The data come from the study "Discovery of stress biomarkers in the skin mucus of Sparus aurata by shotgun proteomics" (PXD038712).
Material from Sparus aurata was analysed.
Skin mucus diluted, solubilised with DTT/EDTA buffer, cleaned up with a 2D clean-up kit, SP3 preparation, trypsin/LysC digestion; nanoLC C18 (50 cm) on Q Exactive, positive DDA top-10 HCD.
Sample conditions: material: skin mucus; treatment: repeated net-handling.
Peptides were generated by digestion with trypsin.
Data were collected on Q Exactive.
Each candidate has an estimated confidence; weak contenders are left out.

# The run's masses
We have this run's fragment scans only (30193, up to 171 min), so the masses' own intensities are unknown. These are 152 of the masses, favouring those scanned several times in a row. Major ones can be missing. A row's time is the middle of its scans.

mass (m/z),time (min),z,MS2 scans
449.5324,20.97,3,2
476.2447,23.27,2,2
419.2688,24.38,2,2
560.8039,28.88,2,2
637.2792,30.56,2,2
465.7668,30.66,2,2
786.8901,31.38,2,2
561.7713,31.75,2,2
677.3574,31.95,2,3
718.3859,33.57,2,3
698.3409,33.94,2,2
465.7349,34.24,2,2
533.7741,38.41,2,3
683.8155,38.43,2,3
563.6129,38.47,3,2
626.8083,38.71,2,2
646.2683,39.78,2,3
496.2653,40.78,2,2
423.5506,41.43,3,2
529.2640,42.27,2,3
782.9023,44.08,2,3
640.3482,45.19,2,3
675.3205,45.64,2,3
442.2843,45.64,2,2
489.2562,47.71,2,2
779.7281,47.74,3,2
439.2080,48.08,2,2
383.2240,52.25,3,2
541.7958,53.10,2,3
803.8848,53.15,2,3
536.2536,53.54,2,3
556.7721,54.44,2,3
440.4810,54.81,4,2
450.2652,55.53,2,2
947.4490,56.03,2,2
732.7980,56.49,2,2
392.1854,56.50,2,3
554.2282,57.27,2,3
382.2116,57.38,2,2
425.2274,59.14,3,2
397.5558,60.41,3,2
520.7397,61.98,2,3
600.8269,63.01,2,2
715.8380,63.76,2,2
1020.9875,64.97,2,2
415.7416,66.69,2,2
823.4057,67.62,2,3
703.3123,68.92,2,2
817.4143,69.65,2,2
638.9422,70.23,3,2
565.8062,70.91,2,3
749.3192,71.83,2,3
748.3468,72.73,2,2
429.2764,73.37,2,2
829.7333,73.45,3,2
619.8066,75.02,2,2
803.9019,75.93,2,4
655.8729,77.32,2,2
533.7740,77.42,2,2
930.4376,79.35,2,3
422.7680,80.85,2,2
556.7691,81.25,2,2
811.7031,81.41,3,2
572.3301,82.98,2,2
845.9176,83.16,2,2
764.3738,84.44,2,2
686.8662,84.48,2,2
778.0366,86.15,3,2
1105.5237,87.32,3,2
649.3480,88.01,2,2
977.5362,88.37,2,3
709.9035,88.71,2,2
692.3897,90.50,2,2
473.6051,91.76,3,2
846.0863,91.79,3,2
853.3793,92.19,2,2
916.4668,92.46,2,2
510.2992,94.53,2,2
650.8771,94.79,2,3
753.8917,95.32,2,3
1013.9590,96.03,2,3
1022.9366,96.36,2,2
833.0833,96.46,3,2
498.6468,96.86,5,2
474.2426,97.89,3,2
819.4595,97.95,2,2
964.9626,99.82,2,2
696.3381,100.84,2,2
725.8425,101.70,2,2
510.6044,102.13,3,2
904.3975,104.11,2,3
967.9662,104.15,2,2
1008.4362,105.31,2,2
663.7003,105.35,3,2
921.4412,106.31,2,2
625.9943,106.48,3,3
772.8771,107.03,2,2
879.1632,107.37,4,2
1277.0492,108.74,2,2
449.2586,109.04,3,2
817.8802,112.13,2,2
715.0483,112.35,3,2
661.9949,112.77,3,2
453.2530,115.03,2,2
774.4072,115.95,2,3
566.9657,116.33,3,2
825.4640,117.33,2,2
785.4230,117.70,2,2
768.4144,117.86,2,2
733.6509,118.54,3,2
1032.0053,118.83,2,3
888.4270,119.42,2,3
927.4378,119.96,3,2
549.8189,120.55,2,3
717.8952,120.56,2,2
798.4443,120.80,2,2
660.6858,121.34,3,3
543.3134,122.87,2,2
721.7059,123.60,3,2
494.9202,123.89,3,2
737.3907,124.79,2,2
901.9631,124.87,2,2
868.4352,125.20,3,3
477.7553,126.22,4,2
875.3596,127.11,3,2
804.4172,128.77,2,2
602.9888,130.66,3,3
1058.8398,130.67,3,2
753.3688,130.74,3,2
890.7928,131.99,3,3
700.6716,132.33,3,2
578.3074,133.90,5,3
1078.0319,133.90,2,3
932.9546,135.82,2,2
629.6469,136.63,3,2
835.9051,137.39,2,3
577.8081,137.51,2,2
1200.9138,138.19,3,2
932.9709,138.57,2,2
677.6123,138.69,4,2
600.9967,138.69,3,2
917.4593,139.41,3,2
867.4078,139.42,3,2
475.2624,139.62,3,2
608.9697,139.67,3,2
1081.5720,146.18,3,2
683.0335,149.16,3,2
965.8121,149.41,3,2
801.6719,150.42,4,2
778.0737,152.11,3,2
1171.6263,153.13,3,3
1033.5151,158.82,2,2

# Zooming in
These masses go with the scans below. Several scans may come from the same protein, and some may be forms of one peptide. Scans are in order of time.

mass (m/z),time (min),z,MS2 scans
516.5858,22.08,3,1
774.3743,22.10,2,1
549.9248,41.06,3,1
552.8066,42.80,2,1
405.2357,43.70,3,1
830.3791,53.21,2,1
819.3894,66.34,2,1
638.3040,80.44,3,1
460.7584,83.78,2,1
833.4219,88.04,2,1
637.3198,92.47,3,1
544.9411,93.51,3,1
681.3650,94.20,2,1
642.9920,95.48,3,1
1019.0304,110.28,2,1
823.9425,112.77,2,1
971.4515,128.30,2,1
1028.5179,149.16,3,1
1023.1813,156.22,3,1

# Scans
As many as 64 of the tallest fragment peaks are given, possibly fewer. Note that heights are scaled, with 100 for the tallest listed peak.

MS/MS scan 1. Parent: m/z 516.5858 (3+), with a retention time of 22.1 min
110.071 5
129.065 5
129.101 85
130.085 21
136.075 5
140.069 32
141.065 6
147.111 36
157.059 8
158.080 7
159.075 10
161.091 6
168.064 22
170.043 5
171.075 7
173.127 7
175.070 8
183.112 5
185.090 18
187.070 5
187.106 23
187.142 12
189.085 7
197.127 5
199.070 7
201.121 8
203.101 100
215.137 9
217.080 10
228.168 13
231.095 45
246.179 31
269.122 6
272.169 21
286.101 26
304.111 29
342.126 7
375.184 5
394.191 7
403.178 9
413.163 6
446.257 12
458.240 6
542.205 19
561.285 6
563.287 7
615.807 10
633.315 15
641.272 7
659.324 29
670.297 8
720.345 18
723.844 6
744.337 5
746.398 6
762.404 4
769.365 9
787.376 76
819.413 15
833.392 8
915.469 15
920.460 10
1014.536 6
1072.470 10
Hits: {"TESSEVKPEDAEVK": "confident"}
Fragment assignments:
y1: 147.111
y2: 246.179
y4: 446.257
y5: 561.285
y7: 787.376
y7 2+: 394.191
y8: 915.469
y8 2+: 458.240
y9: 1014.536
y11 2+: 615.807
y12 2+: 659.324
y13 2+: 723.844
b2: 231.095
y1-H2O: 129.101
y1-NH3: 130.085
y2-H2O: 228.168
y7-H2O: 769.365
y10-H2O 2+: 563.287
b7-NH3: 744.337
a2: 203.101
SS-H2O internal: 157.059
DA-CO internal: 159.075
SS internal: 175.070
DA internal: 187.070
ES-CO internal: 189.085
ES-H2O internal: 199.070
ES internal: 217.080
ESS-H2O internal: 286.101
ESS internal: 304.111
PED internal: 342.126
SSEV internal: 403.178
PEDA internal: 413.163
PEDAE internal: 542.205
PEDAEV internal: 641.272

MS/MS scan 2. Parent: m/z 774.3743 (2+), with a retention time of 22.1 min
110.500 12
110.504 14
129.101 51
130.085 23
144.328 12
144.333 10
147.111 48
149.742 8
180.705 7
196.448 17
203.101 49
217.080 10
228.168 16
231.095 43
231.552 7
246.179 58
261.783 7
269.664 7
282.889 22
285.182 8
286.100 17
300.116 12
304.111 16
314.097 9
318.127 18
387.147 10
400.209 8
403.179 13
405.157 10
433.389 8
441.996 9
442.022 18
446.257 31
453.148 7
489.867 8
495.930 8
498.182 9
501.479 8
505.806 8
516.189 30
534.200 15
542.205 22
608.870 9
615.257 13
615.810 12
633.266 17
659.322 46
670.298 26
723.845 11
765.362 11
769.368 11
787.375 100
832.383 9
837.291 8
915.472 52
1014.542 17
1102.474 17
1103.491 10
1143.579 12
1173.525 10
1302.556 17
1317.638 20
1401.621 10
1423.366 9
Same neutral mass as scan 1, in a different charge state and at about the same time. Shared peaks include that scan's y2, y4, y7, y8, y9, y11 2+, y12 2+ and y13 2+.
Hits: {"TESSEVKPEDAEVK": "confident"}
Fragment assignments:
y1: 147.111
y2: 246.179
y4: 446.257
y7: 787.375
y8: 915.472
y9: 1014.542
y10: 1143.579
y11 2+: 615.810
y12: 1317.638
y12 2+: 659.322
y13 2+: 723.845
b2: 231.095
b3: 318.127
b4: 405.157
b5: 534.200
b6: 633.266
b10: 1102.474
b11: 1173.525
b12: 1302.556
b13: 1401.621
y1-H2O: 129.101
y1-NH3: 130.085
y2-H2O: 228.168
y7-H2O: 769.368
b3-H2O: 300.116
b4-H2O: 387.147
b5-H2O: 516.189
b6-H2O: 615.257
a2: 203.101
p-H2O 2+: 765.362
ES internal: 217.080
ESS-H2O internal: 286.100
ESS internal: 304.111
SSEV internal: 403.179
PEDAE internal: 542.205

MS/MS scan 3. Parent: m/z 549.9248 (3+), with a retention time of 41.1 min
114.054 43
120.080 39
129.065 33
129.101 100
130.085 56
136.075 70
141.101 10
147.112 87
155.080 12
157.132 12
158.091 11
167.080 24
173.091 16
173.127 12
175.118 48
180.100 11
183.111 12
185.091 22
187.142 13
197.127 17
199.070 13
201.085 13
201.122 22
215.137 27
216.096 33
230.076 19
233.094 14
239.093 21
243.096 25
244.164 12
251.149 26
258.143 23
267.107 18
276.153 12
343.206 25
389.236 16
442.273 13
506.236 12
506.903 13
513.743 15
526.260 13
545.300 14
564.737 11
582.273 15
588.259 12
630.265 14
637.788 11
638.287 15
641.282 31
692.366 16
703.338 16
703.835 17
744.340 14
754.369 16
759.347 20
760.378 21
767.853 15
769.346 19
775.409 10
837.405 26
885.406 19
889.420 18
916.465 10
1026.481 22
Hits: {"[Acetyl]-AEIEHHEGAQDLEK": "confident"}
Fragment assignments:
y1: 147.112
y2: 276.153
y3: 389.236
y7: 760.378
y8: 889.420
y9: 1026.481
y9 2+: 513.743
y10 2+: 582.273
y12 2+: 703.338
y13 2+: 767.853
b1: 114.054
b2: 243.096
b11 2+: 630.265
y1-H2O: 129.101
y1-NH3: 130.085
y2-H2O: 258.143
y11-H2O 2+: 637.788
y11-H2O 2+ M+1: 638.287
y12 2+ M+1: 703.835

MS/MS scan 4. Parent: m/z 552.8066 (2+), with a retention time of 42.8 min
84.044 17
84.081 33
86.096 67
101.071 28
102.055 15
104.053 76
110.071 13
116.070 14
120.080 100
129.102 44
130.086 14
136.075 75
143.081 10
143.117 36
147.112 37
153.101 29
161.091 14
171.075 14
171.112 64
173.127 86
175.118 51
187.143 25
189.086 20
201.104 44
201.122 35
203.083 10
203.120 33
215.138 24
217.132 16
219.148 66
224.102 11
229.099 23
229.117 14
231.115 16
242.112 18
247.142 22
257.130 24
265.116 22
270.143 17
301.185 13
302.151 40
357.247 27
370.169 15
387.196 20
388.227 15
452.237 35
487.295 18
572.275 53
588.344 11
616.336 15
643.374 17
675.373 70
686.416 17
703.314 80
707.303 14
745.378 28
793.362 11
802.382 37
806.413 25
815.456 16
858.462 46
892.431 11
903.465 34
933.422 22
Hits: {"VFSQANTPLK": "fairly confident"}
Fragment assignments:
y1: 147.112
y3: 357.247
y6: 643.374
y8: 858.462
b2: 247.142
y1-H2O: 129.102
y1-NH3: 130.086
a2: 219.148
immonium Q-NH3: 84.044
immonium K-NH3: 84.081
immonium L/I: 86.096
immonium Q: 101.071
immonium F: 120.080
Another precursor seems to contribute: VAMVMGQPDR (2+), giving b2 171.112, y1 175.118, b3 302.151, y3 387.196, y5 572.275, y6 703.314, y7 802.382, y8 933.422

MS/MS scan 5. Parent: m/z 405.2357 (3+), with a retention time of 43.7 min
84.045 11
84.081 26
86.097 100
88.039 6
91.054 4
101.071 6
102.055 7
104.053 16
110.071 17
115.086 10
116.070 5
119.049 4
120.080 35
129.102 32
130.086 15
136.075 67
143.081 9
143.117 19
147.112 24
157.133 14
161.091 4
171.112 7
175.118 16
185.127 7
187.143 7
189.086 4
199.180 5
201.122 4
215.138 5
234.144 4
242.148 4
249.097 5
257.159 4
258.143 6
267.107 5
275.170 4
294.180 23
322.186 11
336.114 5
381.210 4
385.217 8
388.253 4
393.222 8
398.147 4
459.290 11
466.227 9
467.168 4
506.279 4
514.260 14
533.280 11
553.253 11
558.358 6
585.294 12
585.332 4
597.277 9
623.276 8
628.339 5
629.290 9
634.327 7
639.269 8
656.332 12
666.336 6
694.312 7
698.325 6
Hits: {"RLDEAAVALQK": "confident"}
Fragment assignments:
y1: 147.112
y2: 275.170
y3: 388.253
y4: 459.290
y5: 558.358
b3: 385.217
b4: 514.260
b5: 585.294
b6: 656.332
y1-H2O: 129.102
y1-NH3: 130.086
y2-H2O: 257.159
y2-NH3: 258.143
a6: 628.339
AAV internal: 242.148
immonium E-H2O: 84.045
immonium K-NH3: 84.081
immonium L/I: 86.097
immonium D: 88.039
immonium Q: 101.071
immonium E: 102.055

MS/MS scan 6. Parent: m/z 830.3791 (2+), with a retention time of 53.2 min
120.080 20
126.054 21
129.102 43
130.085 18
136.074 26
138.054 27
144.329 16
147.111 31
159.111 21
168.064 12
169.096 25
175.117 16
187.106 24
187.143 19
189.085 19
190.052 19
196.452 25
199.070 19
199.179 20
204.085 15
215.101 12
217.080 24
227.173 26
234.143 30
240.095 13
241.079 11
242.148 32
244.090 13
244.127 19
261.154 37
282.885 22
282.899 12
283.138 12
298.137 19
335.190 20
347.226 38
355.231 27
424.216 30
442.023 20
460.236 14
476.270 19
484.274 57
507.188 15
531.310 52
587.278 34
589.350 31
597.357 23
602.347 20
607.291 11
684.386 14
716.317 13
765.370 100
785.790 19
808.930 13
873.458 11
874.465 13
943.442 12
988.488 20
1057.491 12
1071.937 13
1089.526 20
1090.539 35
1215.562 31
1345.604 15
Hits: {"VSEEGTNLNEYYNK": "confident"}
Fragment assignments:
y1: 147.111
y2: 261.154
y3: 424.216
y4: 587.278
y5: 716.317
y7: 943.442
y8: 1057.491
y10: 1215.562
b2: 187.106
y1-H2O: 129.102
y1-NH3: 130.085
y2-NH3: 244.127
b2-H2O: 169.096
b3-H2O: 298.137
a2: 159.111
immonium Y: 136.074

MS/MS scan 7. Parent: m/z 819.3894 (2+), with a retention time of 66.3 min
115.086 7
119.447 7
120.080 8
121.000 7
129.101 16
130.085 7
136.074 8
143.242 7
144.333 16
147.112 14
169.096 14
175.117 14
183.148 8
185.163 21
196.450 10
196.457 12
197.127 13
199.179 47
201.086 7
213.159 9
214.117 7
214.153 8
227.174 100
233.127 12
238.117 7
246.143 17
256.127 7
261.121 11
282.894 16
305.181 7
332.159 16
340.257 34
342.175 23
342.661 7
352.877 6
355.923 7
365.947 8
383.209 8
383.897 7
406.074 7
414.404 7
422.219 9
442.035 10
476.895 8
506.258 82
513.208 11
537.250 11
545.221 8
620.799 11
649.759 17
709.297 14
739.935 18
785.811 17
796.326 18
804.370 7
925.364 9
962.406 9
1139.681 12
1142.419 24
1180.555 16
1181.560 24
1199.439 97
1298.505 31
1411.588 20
Hits: {"LLLVGGC[Carbamidomethyl]ESGDDSTSK": "confident"}
Fragment assignments:
y1: 147.112
y4: 422.219
y5: 537.250
y7: 709.297
y8: 796.326
y9: 925.364
y11: 1142.419
y12: 1199.439
y13: 1298.505
y13 2+: 649.759
y14: 1411.588
b2: 227.174
b3: 340.257
y1-H2O: 129.101
y1-NH3: 130.085
a2: 199.179
LV-CO internal: 185.163
LV internal: 213.159
VGG internal: 214.117

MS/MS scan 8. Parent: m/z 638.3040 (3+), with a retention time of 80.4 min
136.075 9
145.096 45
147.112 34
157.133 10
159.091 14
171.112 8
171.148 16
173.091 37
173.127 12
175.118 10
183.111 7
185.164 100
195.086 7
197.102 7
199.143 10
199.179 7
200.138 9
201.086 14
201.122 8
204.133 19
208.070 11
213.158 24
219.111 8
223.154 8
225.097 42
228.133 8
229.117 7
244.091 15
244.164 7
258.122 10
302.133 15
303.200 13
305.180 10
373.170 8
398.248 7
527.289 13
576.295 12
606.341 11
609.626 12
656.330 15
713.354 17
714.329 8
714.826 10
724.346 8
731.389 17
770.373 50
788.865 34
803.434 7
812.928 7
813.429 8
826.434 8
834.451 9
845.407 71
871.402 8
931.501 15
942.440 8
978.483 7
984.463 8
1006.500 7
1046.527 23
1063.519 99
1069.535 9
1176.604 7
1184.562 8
Hits: {"TAEAIDQDGWLHTGDVGK": "confident"}
Fragment assignments:
y1: 147.112
y2: 204.133
y3: 303.200
y6: 576.295
y7: 713.354
y8: 826.434
y10: 1069.535
y11: 1184.562
y13 2+: 714.329
b2: 173.091
b3: 302.133
b4: 373.170
a2: 145.096
immonium W: 159.091
y13 2+ M+1: 714.826

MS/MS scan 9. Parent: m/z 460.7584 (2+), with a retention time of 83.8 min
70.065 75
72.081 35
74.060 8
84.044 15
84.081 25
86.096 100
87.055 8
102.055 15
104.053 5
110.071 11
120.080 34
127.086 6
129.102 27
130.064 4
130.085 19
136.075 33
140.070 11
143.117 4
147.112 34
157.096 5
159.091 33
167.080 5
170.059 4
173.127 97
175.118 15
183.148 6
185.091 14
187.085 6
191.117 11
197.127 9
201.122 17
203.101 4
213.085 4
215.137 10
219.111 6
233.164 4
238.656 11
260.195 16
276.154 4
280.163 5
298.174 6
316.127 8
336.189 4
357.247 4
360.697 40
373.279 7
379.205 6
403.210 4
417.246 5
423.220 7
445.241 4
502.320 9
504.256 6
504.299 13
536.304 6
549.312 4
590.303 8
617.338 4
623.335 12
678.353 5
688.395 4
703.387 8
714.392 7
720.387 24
Hits: {"SLPSLFEK": "confident"}
Fragment assignments:
y1: 147.112
y2: 276.154
y3: 423.220
y4: 536.304
y5: 623.335
y6: 720.387
y6 2+: 360.697
b2: 201.122
b3: 298.174
y1-H2O: 129.102
y1-NH3: 130.085
b3-H2O: 280.163
a2: 173.127
PS-CO internal: 157.096
PS-H2O internal: 167.080
PS internal: 185.091
PSLF internal: 445.241
immonium P: 70.065
immonium E-H2O: 84.044
immonium K-NH3: 84.081
immonium L/I: 86.096
immonium E: 102.055
immonium F: 120.080
Another precursor seems to contribute: LRPHYPLTPMR (3+), giving y1 175.118, y3 403.210, y4 504.256, b4 504.299, y5 617.338, y6 714.392

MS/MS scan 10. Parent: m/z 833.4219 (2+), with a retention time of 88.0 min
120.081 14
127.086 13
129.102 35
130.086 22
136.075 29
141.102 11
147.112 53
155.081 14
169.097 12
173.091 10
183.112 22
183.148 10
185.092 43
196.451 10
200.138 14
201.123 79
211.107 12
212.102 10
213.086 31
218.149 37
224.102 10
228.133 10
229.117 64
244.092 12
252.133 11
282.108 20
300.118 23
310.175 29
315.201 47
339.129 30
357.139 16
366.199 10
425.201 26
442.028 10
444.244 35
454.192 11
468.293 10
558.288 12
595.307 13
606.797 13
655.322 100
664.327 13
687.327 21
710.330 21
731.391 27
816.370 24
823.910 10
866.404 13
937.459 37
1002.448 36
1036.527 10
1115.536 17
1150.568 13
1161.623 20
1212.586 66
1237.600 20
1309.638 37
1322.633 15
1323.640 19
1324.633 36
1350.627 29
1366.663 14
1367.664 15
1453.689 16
Hits: {"EVLSSNVNIDAVDYK": "confident"}
Fragment assignments:
y1: 147.112
y2: 310.175
y3: 425.201
y5: 595.307
y6: 710.330
y8: 937.459
y9: 1036.527
y10: 1150.568
y11: 1237.600
y12: 1324.633
b2: 229.117
y1-H2O: 129.102
y1-NH3: 130.086
b2-H2O: 211.107
a2: 201.123
immonium Y: 136.075

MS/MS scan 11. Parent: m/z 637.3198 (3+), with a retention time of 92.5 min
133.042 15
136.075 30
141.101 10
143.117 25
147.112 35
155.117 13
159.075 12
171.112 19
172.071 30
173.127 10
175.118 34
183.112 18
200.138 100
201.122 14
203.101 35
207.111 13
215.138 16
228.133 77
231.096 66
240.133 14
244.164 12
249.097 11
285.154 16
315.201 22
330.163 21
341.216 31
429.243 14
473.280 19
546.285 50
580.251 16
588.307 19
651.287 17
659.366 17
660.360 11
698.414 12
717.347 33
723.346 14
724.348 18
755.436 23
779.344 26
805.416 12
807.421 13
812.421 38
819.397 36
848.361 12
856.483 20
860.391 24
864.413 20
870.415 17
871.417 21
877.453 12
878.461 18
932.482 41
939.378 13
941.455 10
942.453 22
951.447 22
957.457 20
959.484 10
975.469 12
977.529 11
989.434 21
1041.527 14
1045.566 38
Hits: {"AVIRENEFSFEDNAIR": "confident"}
Fragment assignments:
y1: 175.118
y4: 473.280
y5: 588.307
y6: 717.347
y7: 864.413
y8: 951.447
y14 2+: 870.415
b2: 171.112
b7: 812.421
b8: 959.484
b8-NH3: 942.453
a2: 143.117
Another precursor seems to contribute: NIIIC[Carbamidomethyl]LPTGSGK (2+), giving y1 147.112, b2 228.133, b3 341.216, y6 546.285, y7 659.366, y8 819.397, y9 932.482, y10 1045.566

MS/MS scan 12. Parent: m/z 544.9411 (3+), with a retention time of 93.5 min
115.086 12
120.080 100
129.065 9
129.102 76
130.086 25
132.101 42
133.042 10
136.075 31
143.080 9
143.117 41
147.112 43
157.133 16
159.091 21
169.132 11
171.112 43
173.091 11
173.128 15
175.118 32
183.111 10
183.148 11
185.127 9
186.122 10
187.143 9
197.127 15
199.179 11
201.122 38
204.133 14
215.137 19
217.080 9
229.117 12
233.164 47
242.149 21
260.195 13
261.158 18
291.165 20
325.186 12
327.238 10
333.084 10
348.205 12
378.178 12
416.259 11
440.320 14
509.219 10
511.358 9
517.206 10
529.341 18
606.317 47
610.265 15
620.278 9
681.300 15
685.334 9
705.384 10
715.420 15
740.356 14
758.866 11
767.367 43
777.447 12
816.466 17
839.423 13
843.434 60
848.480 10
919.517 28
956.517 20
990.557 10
Hits: {"VPDRLEELATMC[Carbamidomethyl]AK": "confident"}
Fragment assignments:
y1: 147.112
y3: 378.178
y4: 509.219
y5: 610.265
y6: 681.300
y13 2+: 767.367
b2: 197.127
b7: 839.423
y1-H2O: 129.102
y1-NH3: 130.086
y2-NH3: 201.122
a2: 169.132
immonium C(cam): 133.042

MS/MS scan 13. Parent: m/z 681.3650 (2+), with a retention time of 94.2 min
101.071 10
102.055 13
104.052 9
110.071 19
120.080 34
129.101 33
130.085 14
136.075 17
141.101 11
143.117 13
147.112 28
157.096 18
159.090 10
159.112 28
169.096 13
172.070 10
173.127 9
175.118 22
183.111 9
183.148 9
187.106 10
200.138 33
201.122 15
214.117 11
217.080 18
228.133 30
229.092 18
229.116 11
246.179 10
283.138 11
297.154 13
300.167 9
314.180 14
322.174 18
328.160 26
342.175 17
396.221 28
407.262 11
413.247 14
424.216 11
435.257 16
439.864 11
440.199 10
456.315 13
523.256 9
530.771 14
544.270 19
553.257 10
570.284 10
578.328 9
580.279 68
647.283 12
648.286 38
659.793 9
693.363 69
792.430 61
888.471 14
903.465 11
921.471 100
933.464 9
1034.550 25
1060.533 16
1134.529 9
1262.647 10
Hits: {"VGGNIEVLGFNSR": "confident"}
Fragment assignments:
y1: 175.118
y4: 523.256
y5: 580.279
y6: 693.363
y7: 792.430
y8: 921.471
y9: 1034.550
y12: 1262.647
b2: 157.096
b3: 214.117
b4: 328.160
b6: 570.284
y8-H2O: 903.465
b5-NH3: 424.216
b6-NH3: 553.257
a2: 129.101
a4: 300.167
GN internal: 172.070
NI-CO internal: 200.138
EV-CO internal: 201.122
NI internal: 228.133
GGN internal: 229.092
EV internal: 229.116
GGNI internal: 342.175
immonium E: 102.055
immonium F: 120.080

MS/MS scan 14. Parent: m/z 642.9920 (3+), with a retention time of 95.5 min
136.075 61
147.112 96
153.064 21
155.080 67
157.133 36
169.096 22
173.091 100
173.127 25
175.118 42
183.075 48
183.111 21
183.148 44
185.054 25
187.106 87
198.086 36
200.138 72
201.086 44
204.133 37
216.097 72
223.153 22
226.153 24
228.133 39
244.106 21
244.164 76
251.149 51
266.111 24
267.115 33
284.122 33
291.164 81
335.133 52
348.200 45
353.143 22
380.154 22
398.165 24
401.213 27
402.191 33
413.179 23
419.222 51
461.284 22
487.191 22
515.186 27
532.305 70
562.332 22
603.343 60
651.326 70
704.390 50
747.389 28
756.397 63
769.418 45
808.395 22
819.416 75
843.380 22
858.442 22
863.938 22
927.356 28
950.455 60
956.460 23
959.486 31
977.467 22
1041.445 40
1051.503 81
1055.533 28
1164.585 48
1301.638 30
Hits: {"EATNPIHLTMDTALQSGK": "confident"}
Fragment assignments:
y1: 147.112
y2: 204.133
y3: 291.164
y4: 419.222
y5: 532.305
y6: 603.343
y7: 704.390
y8: 819.416
y9: 950.455
y10: 1051.503
y11: 1164.585
y12: 1301.638
y12 2+: 651.326
y14 2+: 756.397
y16 2+: 863.938
b2: 201.086
y2-NH3: 187.106
y4-H2O: 401.213
y4-NH3: 402.191
y14-H2O 2+: 747.389
b2-H2O: 183.075
b3-H2O: 284.122
b4-H2O: 398.165
b8-H2O: 858.442
b9-H2O: 959.486
a2: 173.091
TN-H2O internal: 198.086
TN internal: 216.097
IH-CO internal: 223.153
IH internal: 251.149
PIH internal: 348.200
PIHL internal: 461.284
PIHLT internal: 562.332

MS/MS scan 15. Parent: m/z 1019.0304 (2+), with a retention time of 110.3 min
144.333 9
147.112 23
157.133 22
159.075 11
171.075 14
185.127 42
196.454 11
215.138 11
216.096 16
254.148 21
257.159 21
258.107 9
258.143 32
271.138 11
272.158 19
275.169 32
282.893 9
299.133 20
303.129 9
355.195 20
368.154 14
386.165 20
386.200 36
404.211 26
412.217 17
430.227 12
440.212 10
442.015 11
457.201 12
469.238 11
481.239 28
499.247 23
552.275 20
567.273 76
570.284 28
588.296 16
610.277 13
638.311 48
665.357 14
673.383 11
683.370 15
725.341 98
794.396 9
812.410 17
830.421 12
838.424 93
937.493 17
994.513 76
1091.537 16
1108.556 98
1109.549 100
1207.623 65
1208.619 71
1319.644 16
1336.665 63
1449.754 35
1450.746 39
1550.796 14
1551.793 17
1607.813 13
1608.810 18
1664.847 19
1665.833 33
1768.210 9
Hits: {"LASTGGTLEVNGVLSAYEQK": "confident"}
Fragment assignments:
y1: 147.112
y2: 275.169
y3: 404.211
y4: 567.273
y5: 638.311
y6: 725.341
y7: 838.424
y8: 937.493
y9: 994.513
y10: 1108.556
y11: 1207.623
y12: 1336.665
y13: 1449.754
y14: 1550.796
y15: 1607.813
y16: 1664.847
b2: 185.127
b3: 272.158
b5: 430.227
b7: 588.296
b9: 830.421
y2-H2O: 257.159
y2-NH3: 258.143
y3-H2O: 386.200
y10-NH3: 1091.537
y12-NH3: 1319.644
b3-H2O: 254.148
b4-H2O: 355.195
b5-H2O: 412.217
b6-H2O: 469.238
b7-H2O: 570.284
b8-H2O: 683.370
b9-H2O: 812.410
a2: 157.133
AS internal: 159.075
TL internal: 215.138
TGG internal: 216.096
EQ internal: 258.107
VNG internal: 271.138
STGG internal: 303.129
y11 M+1: 1208.619
y13 M+1: 1450.746
y14 M+1: 1551.793
y15 M+1: 1608.810

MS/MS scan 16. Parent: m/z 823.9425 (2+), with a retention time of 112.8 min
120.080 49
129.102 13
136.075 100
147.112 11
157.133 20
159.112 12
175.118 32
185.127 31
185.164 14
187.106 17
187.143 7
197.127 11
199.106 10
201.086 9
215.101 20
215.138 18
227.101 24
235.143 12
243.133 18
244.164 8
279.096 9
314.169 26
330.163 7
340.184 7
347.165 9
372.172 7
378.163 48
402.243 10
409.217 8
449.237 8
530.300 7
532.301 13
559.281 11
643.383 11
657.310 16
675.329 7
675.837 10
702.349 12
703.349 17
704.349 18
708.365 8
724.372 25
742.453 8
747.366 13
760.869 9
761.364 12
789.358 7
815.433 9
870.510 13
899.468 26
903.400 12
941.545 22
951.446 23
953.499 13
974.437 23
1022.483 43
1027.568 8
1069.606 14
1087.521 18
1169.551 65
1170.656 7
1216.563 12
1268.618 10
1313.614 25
Hits: {"LTDFTQAQVLQGLGR": "fairly confident"}
Fragment assignments:
y1: 175.118
y4: 402.243
y5: 530.300
y6: 643.383
y7: 742.453
y8: 870.510
y9: 941.545
y10: 1069.606
y11: 1170.656
b2: 215.138
b3: 330.163
y13-NH3 2+: 708.365
b2-H2O: 197.127
a2: 187.143
p-NH3 2+: 815.433
immonium F: 120.080

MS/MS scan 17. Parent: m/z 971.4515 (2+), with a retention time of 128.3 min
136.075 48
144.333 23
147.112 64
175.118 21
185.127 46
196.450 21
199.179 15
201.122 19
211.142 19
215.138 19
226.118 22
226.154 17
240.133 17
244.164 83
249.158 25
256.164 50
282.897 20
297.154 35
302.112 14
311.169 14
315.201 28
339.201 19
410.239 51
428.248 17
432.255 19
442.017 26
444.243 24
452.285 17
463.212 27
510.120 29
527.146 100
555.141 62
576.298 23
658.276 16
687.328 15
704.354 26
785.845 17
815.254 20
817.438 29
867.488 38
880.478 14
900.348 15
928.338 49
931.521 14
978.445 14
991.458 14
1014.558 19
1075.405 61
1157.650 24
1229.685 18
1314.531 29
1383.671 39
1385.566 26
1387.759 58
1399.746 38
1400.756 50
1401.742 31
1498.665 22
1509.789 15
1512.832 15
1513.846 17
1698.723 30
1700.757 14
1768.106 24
Hits: {"C[Carbamidomethyl]C[Carbamidomethyl]N[Ammonia-loss]HPYLFPAAAIEAPK": "leaning"}
Fragment assignments:
y1: 147.112
y2: 244.164
y3: 315.201
y4: 444.243
y9: 867.488
y10: 1014.558
y13: 1387.759
b4: 555.141
b6: 815.254
b7: 928.338
b8: 1075.405
b11: 1314.531
b12: 1385.566
b13: 1498.665
b15: 1698.723
y2-H2O: 226.154
a4: 527.146
a7: 900.348
PAA internal: 240.133
AAI internal: 256.164
PAAA internal: 311.169
immonium Y: 136.075

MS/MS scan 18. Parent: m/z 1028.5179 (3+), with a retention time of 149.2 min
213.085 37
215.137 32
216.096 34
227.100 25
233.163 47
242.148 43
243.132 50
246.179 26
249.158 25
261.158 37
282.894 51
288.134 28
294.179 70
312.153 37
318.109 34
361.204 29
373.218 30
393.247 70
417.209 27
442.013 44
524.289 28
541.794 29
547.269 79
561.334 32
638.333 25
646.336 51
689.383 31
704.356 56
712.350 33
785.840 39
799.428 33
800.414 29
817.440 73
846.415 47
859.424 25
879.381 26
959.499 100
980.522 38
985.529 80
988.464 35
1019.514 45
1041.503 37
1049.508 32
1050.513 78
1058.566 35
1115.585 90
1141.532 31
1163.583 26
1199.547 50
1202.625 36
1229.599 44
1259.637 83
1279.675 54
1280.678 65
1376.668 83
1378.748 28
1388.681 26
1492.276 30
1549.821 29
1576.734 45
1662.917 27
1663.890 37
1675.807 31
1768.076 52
Hits: {"[Gln->pyro-Glu]-QGLYELLPAPPVVM[Oxidation]GMEGSGVIEAVGEDVK": "leaning", "[Gln->pyro-Glu]-QGLYELLPAPPVVMGM[Oxidation]EGSGVIEAVGEDVK": "doubtful"}
These differ only in where the modification sits.
Fragment assignments, assuming the first:
y2: 246.179
y3: 361.204
y5: 547.269
y6: 646.336
y8: 846.415
y9: 959.499
y10: 1058.566
y11: 1115.585
y12: 1202.625
y13: 1259.637
y14: 1388.681
y16: 1576.734
b7: 800.414
y21-H2O 2+: 1049.508
PPV internal: 294.179
GME internal: 318.109
PPVV internal: 393.247
PAPPVV internal: 561.334

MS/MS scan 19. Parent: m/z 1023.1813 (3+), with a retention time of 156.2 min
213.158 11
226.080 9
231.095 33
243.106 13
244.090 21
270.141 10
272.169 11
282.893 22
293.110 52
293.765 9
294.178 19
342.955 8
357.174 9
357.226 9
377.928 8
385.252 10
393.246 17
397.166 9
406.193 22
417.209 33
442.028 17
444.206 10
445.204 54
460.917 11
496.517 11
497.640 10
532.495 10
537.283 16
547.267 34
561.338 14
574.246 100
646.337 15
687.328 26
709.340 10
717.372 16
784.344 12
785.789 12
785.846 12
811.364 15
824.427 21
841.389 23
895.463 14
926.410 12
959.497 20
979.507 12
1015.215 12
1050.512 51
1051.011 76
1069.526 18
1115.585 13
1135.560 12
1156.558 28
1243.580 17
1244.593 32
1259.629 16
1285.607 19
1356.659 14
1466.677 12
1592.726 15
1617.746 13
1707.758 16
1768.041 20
Hits: {"[Gln->pyro-Glu]-QGLYELLPAPPVVMGMEGSGVIEAVGEDVK": "fairly confident"}
Fragment assignments:
y5: 547.267
y6: 646.337
y7: 717.372
y9: 959.497
y11: 1115.585
y13: 1259.629
y21 2+: 1050.512
b4: 445.204
b5: 574.246
b6: 687.328
a4: 417.209
PPV internal: 294.178
EAVG internal: 357.174
PPVV internal: 393.246
LYE internal: 406.193
PAPPVV internal: 561.338
y21 2+ M+1: 1051.011
Another precursor seems to contribute: LLDGEGGGSISSSSLSSSSLSSSSASTVTSTTK (3+), giving y5 537.283, y8 824.427, y9 895.463, y11 1069.526, y12 1156.558

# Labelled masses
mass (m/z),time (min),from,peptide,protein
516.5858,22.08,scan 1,TESSEVKPEDAEVK,CHD4
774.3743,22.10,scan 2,TESSEVKPEDAEVK,CHD4
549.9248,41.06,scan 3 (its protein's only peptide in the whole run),[Acetyl]-AEIEHHEGAQDLEK,MOSPD2 (rests on one peptide)
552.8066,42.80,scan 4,VFSQANTPLK,ACSL1
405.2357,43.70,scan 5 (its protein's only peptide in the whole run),RLDEAAVALQK,NAPG (rests on one peptide)
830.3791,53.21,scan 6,VSEEGTNLNEYYNK,TRIP4
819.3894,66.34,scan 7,LLLVGGC[Carbamidomethyl]ESGDDSTSK,NBAS
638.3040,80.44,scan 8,TAEAIDQDGWLHTGDVGK,ACSL1
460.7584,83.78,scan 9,SLPSLFEK,SEC24A
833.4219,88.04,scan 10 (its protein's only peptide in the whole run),EVLSSNVNIDAVDYK,ANKRD22 (rests on one peptide)
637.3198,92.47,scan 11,AVIRENEFSFEDNAIR,CHD4
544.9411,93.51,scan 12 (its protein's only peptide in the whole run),VPDRLEELATMC[Carbamidomethyl]AK,SEPSECS (rests on one peptide)
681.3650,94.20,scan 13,VGGNIEVLGFNSR,CHD4
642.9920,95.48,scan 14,EATNPIHLTMDTALQSGK,EIF3F
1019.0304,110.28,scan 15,LASTGGTLEVNGVLSAYEQK,Saxitoxin and tetrodotoxin-binding protein 1-like (A0A671UWA6)
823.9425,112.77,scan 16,LTDFTQAQVLQGLGR,NBAS
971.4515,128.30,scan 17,C[Carbamidomethyl]C[Carbamidomethyl]N[Ammonia-loss]HPYLFPAAAIEAPK (uncertain),"CHD4, if the peptide is right"
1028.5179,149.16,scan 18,[Gln->pyro-Glu]-QGLYELLPAPPVVM[Oxidation]GMEGSGVIEAVGEDVK (site uncertain),VAT1
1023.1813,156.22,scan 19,[Gln->pyro-Glu]-QGLYELLPAPPVVMGMEGSGVIEAVGEDVK,VAT1

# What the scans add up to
- Scans 1, 2, 11 and 13: 3 peptides of Chromodomain helicase DNA binding protein 4a (CHD4, A0A671W9K3). These scans cover residues 815-830, 1410-1422 and 1668-1681 of its 1804 residues. Scan 17 may belong here too.
- Scans 4 and 8: 2 peptides of Long-chain-fatty-acid--CoA ligase (ACSL1, A0A671W9U0). These scans cover residues 396-405 and 545-562 of its 717 residues.
- Scans 7 and 16: 2 peptides of NBAS subunit of NRZ tethering complex (NBAS, A0A671WDC9). These scans cover residues 241-256 and 1635-1649 of its 2368 residues.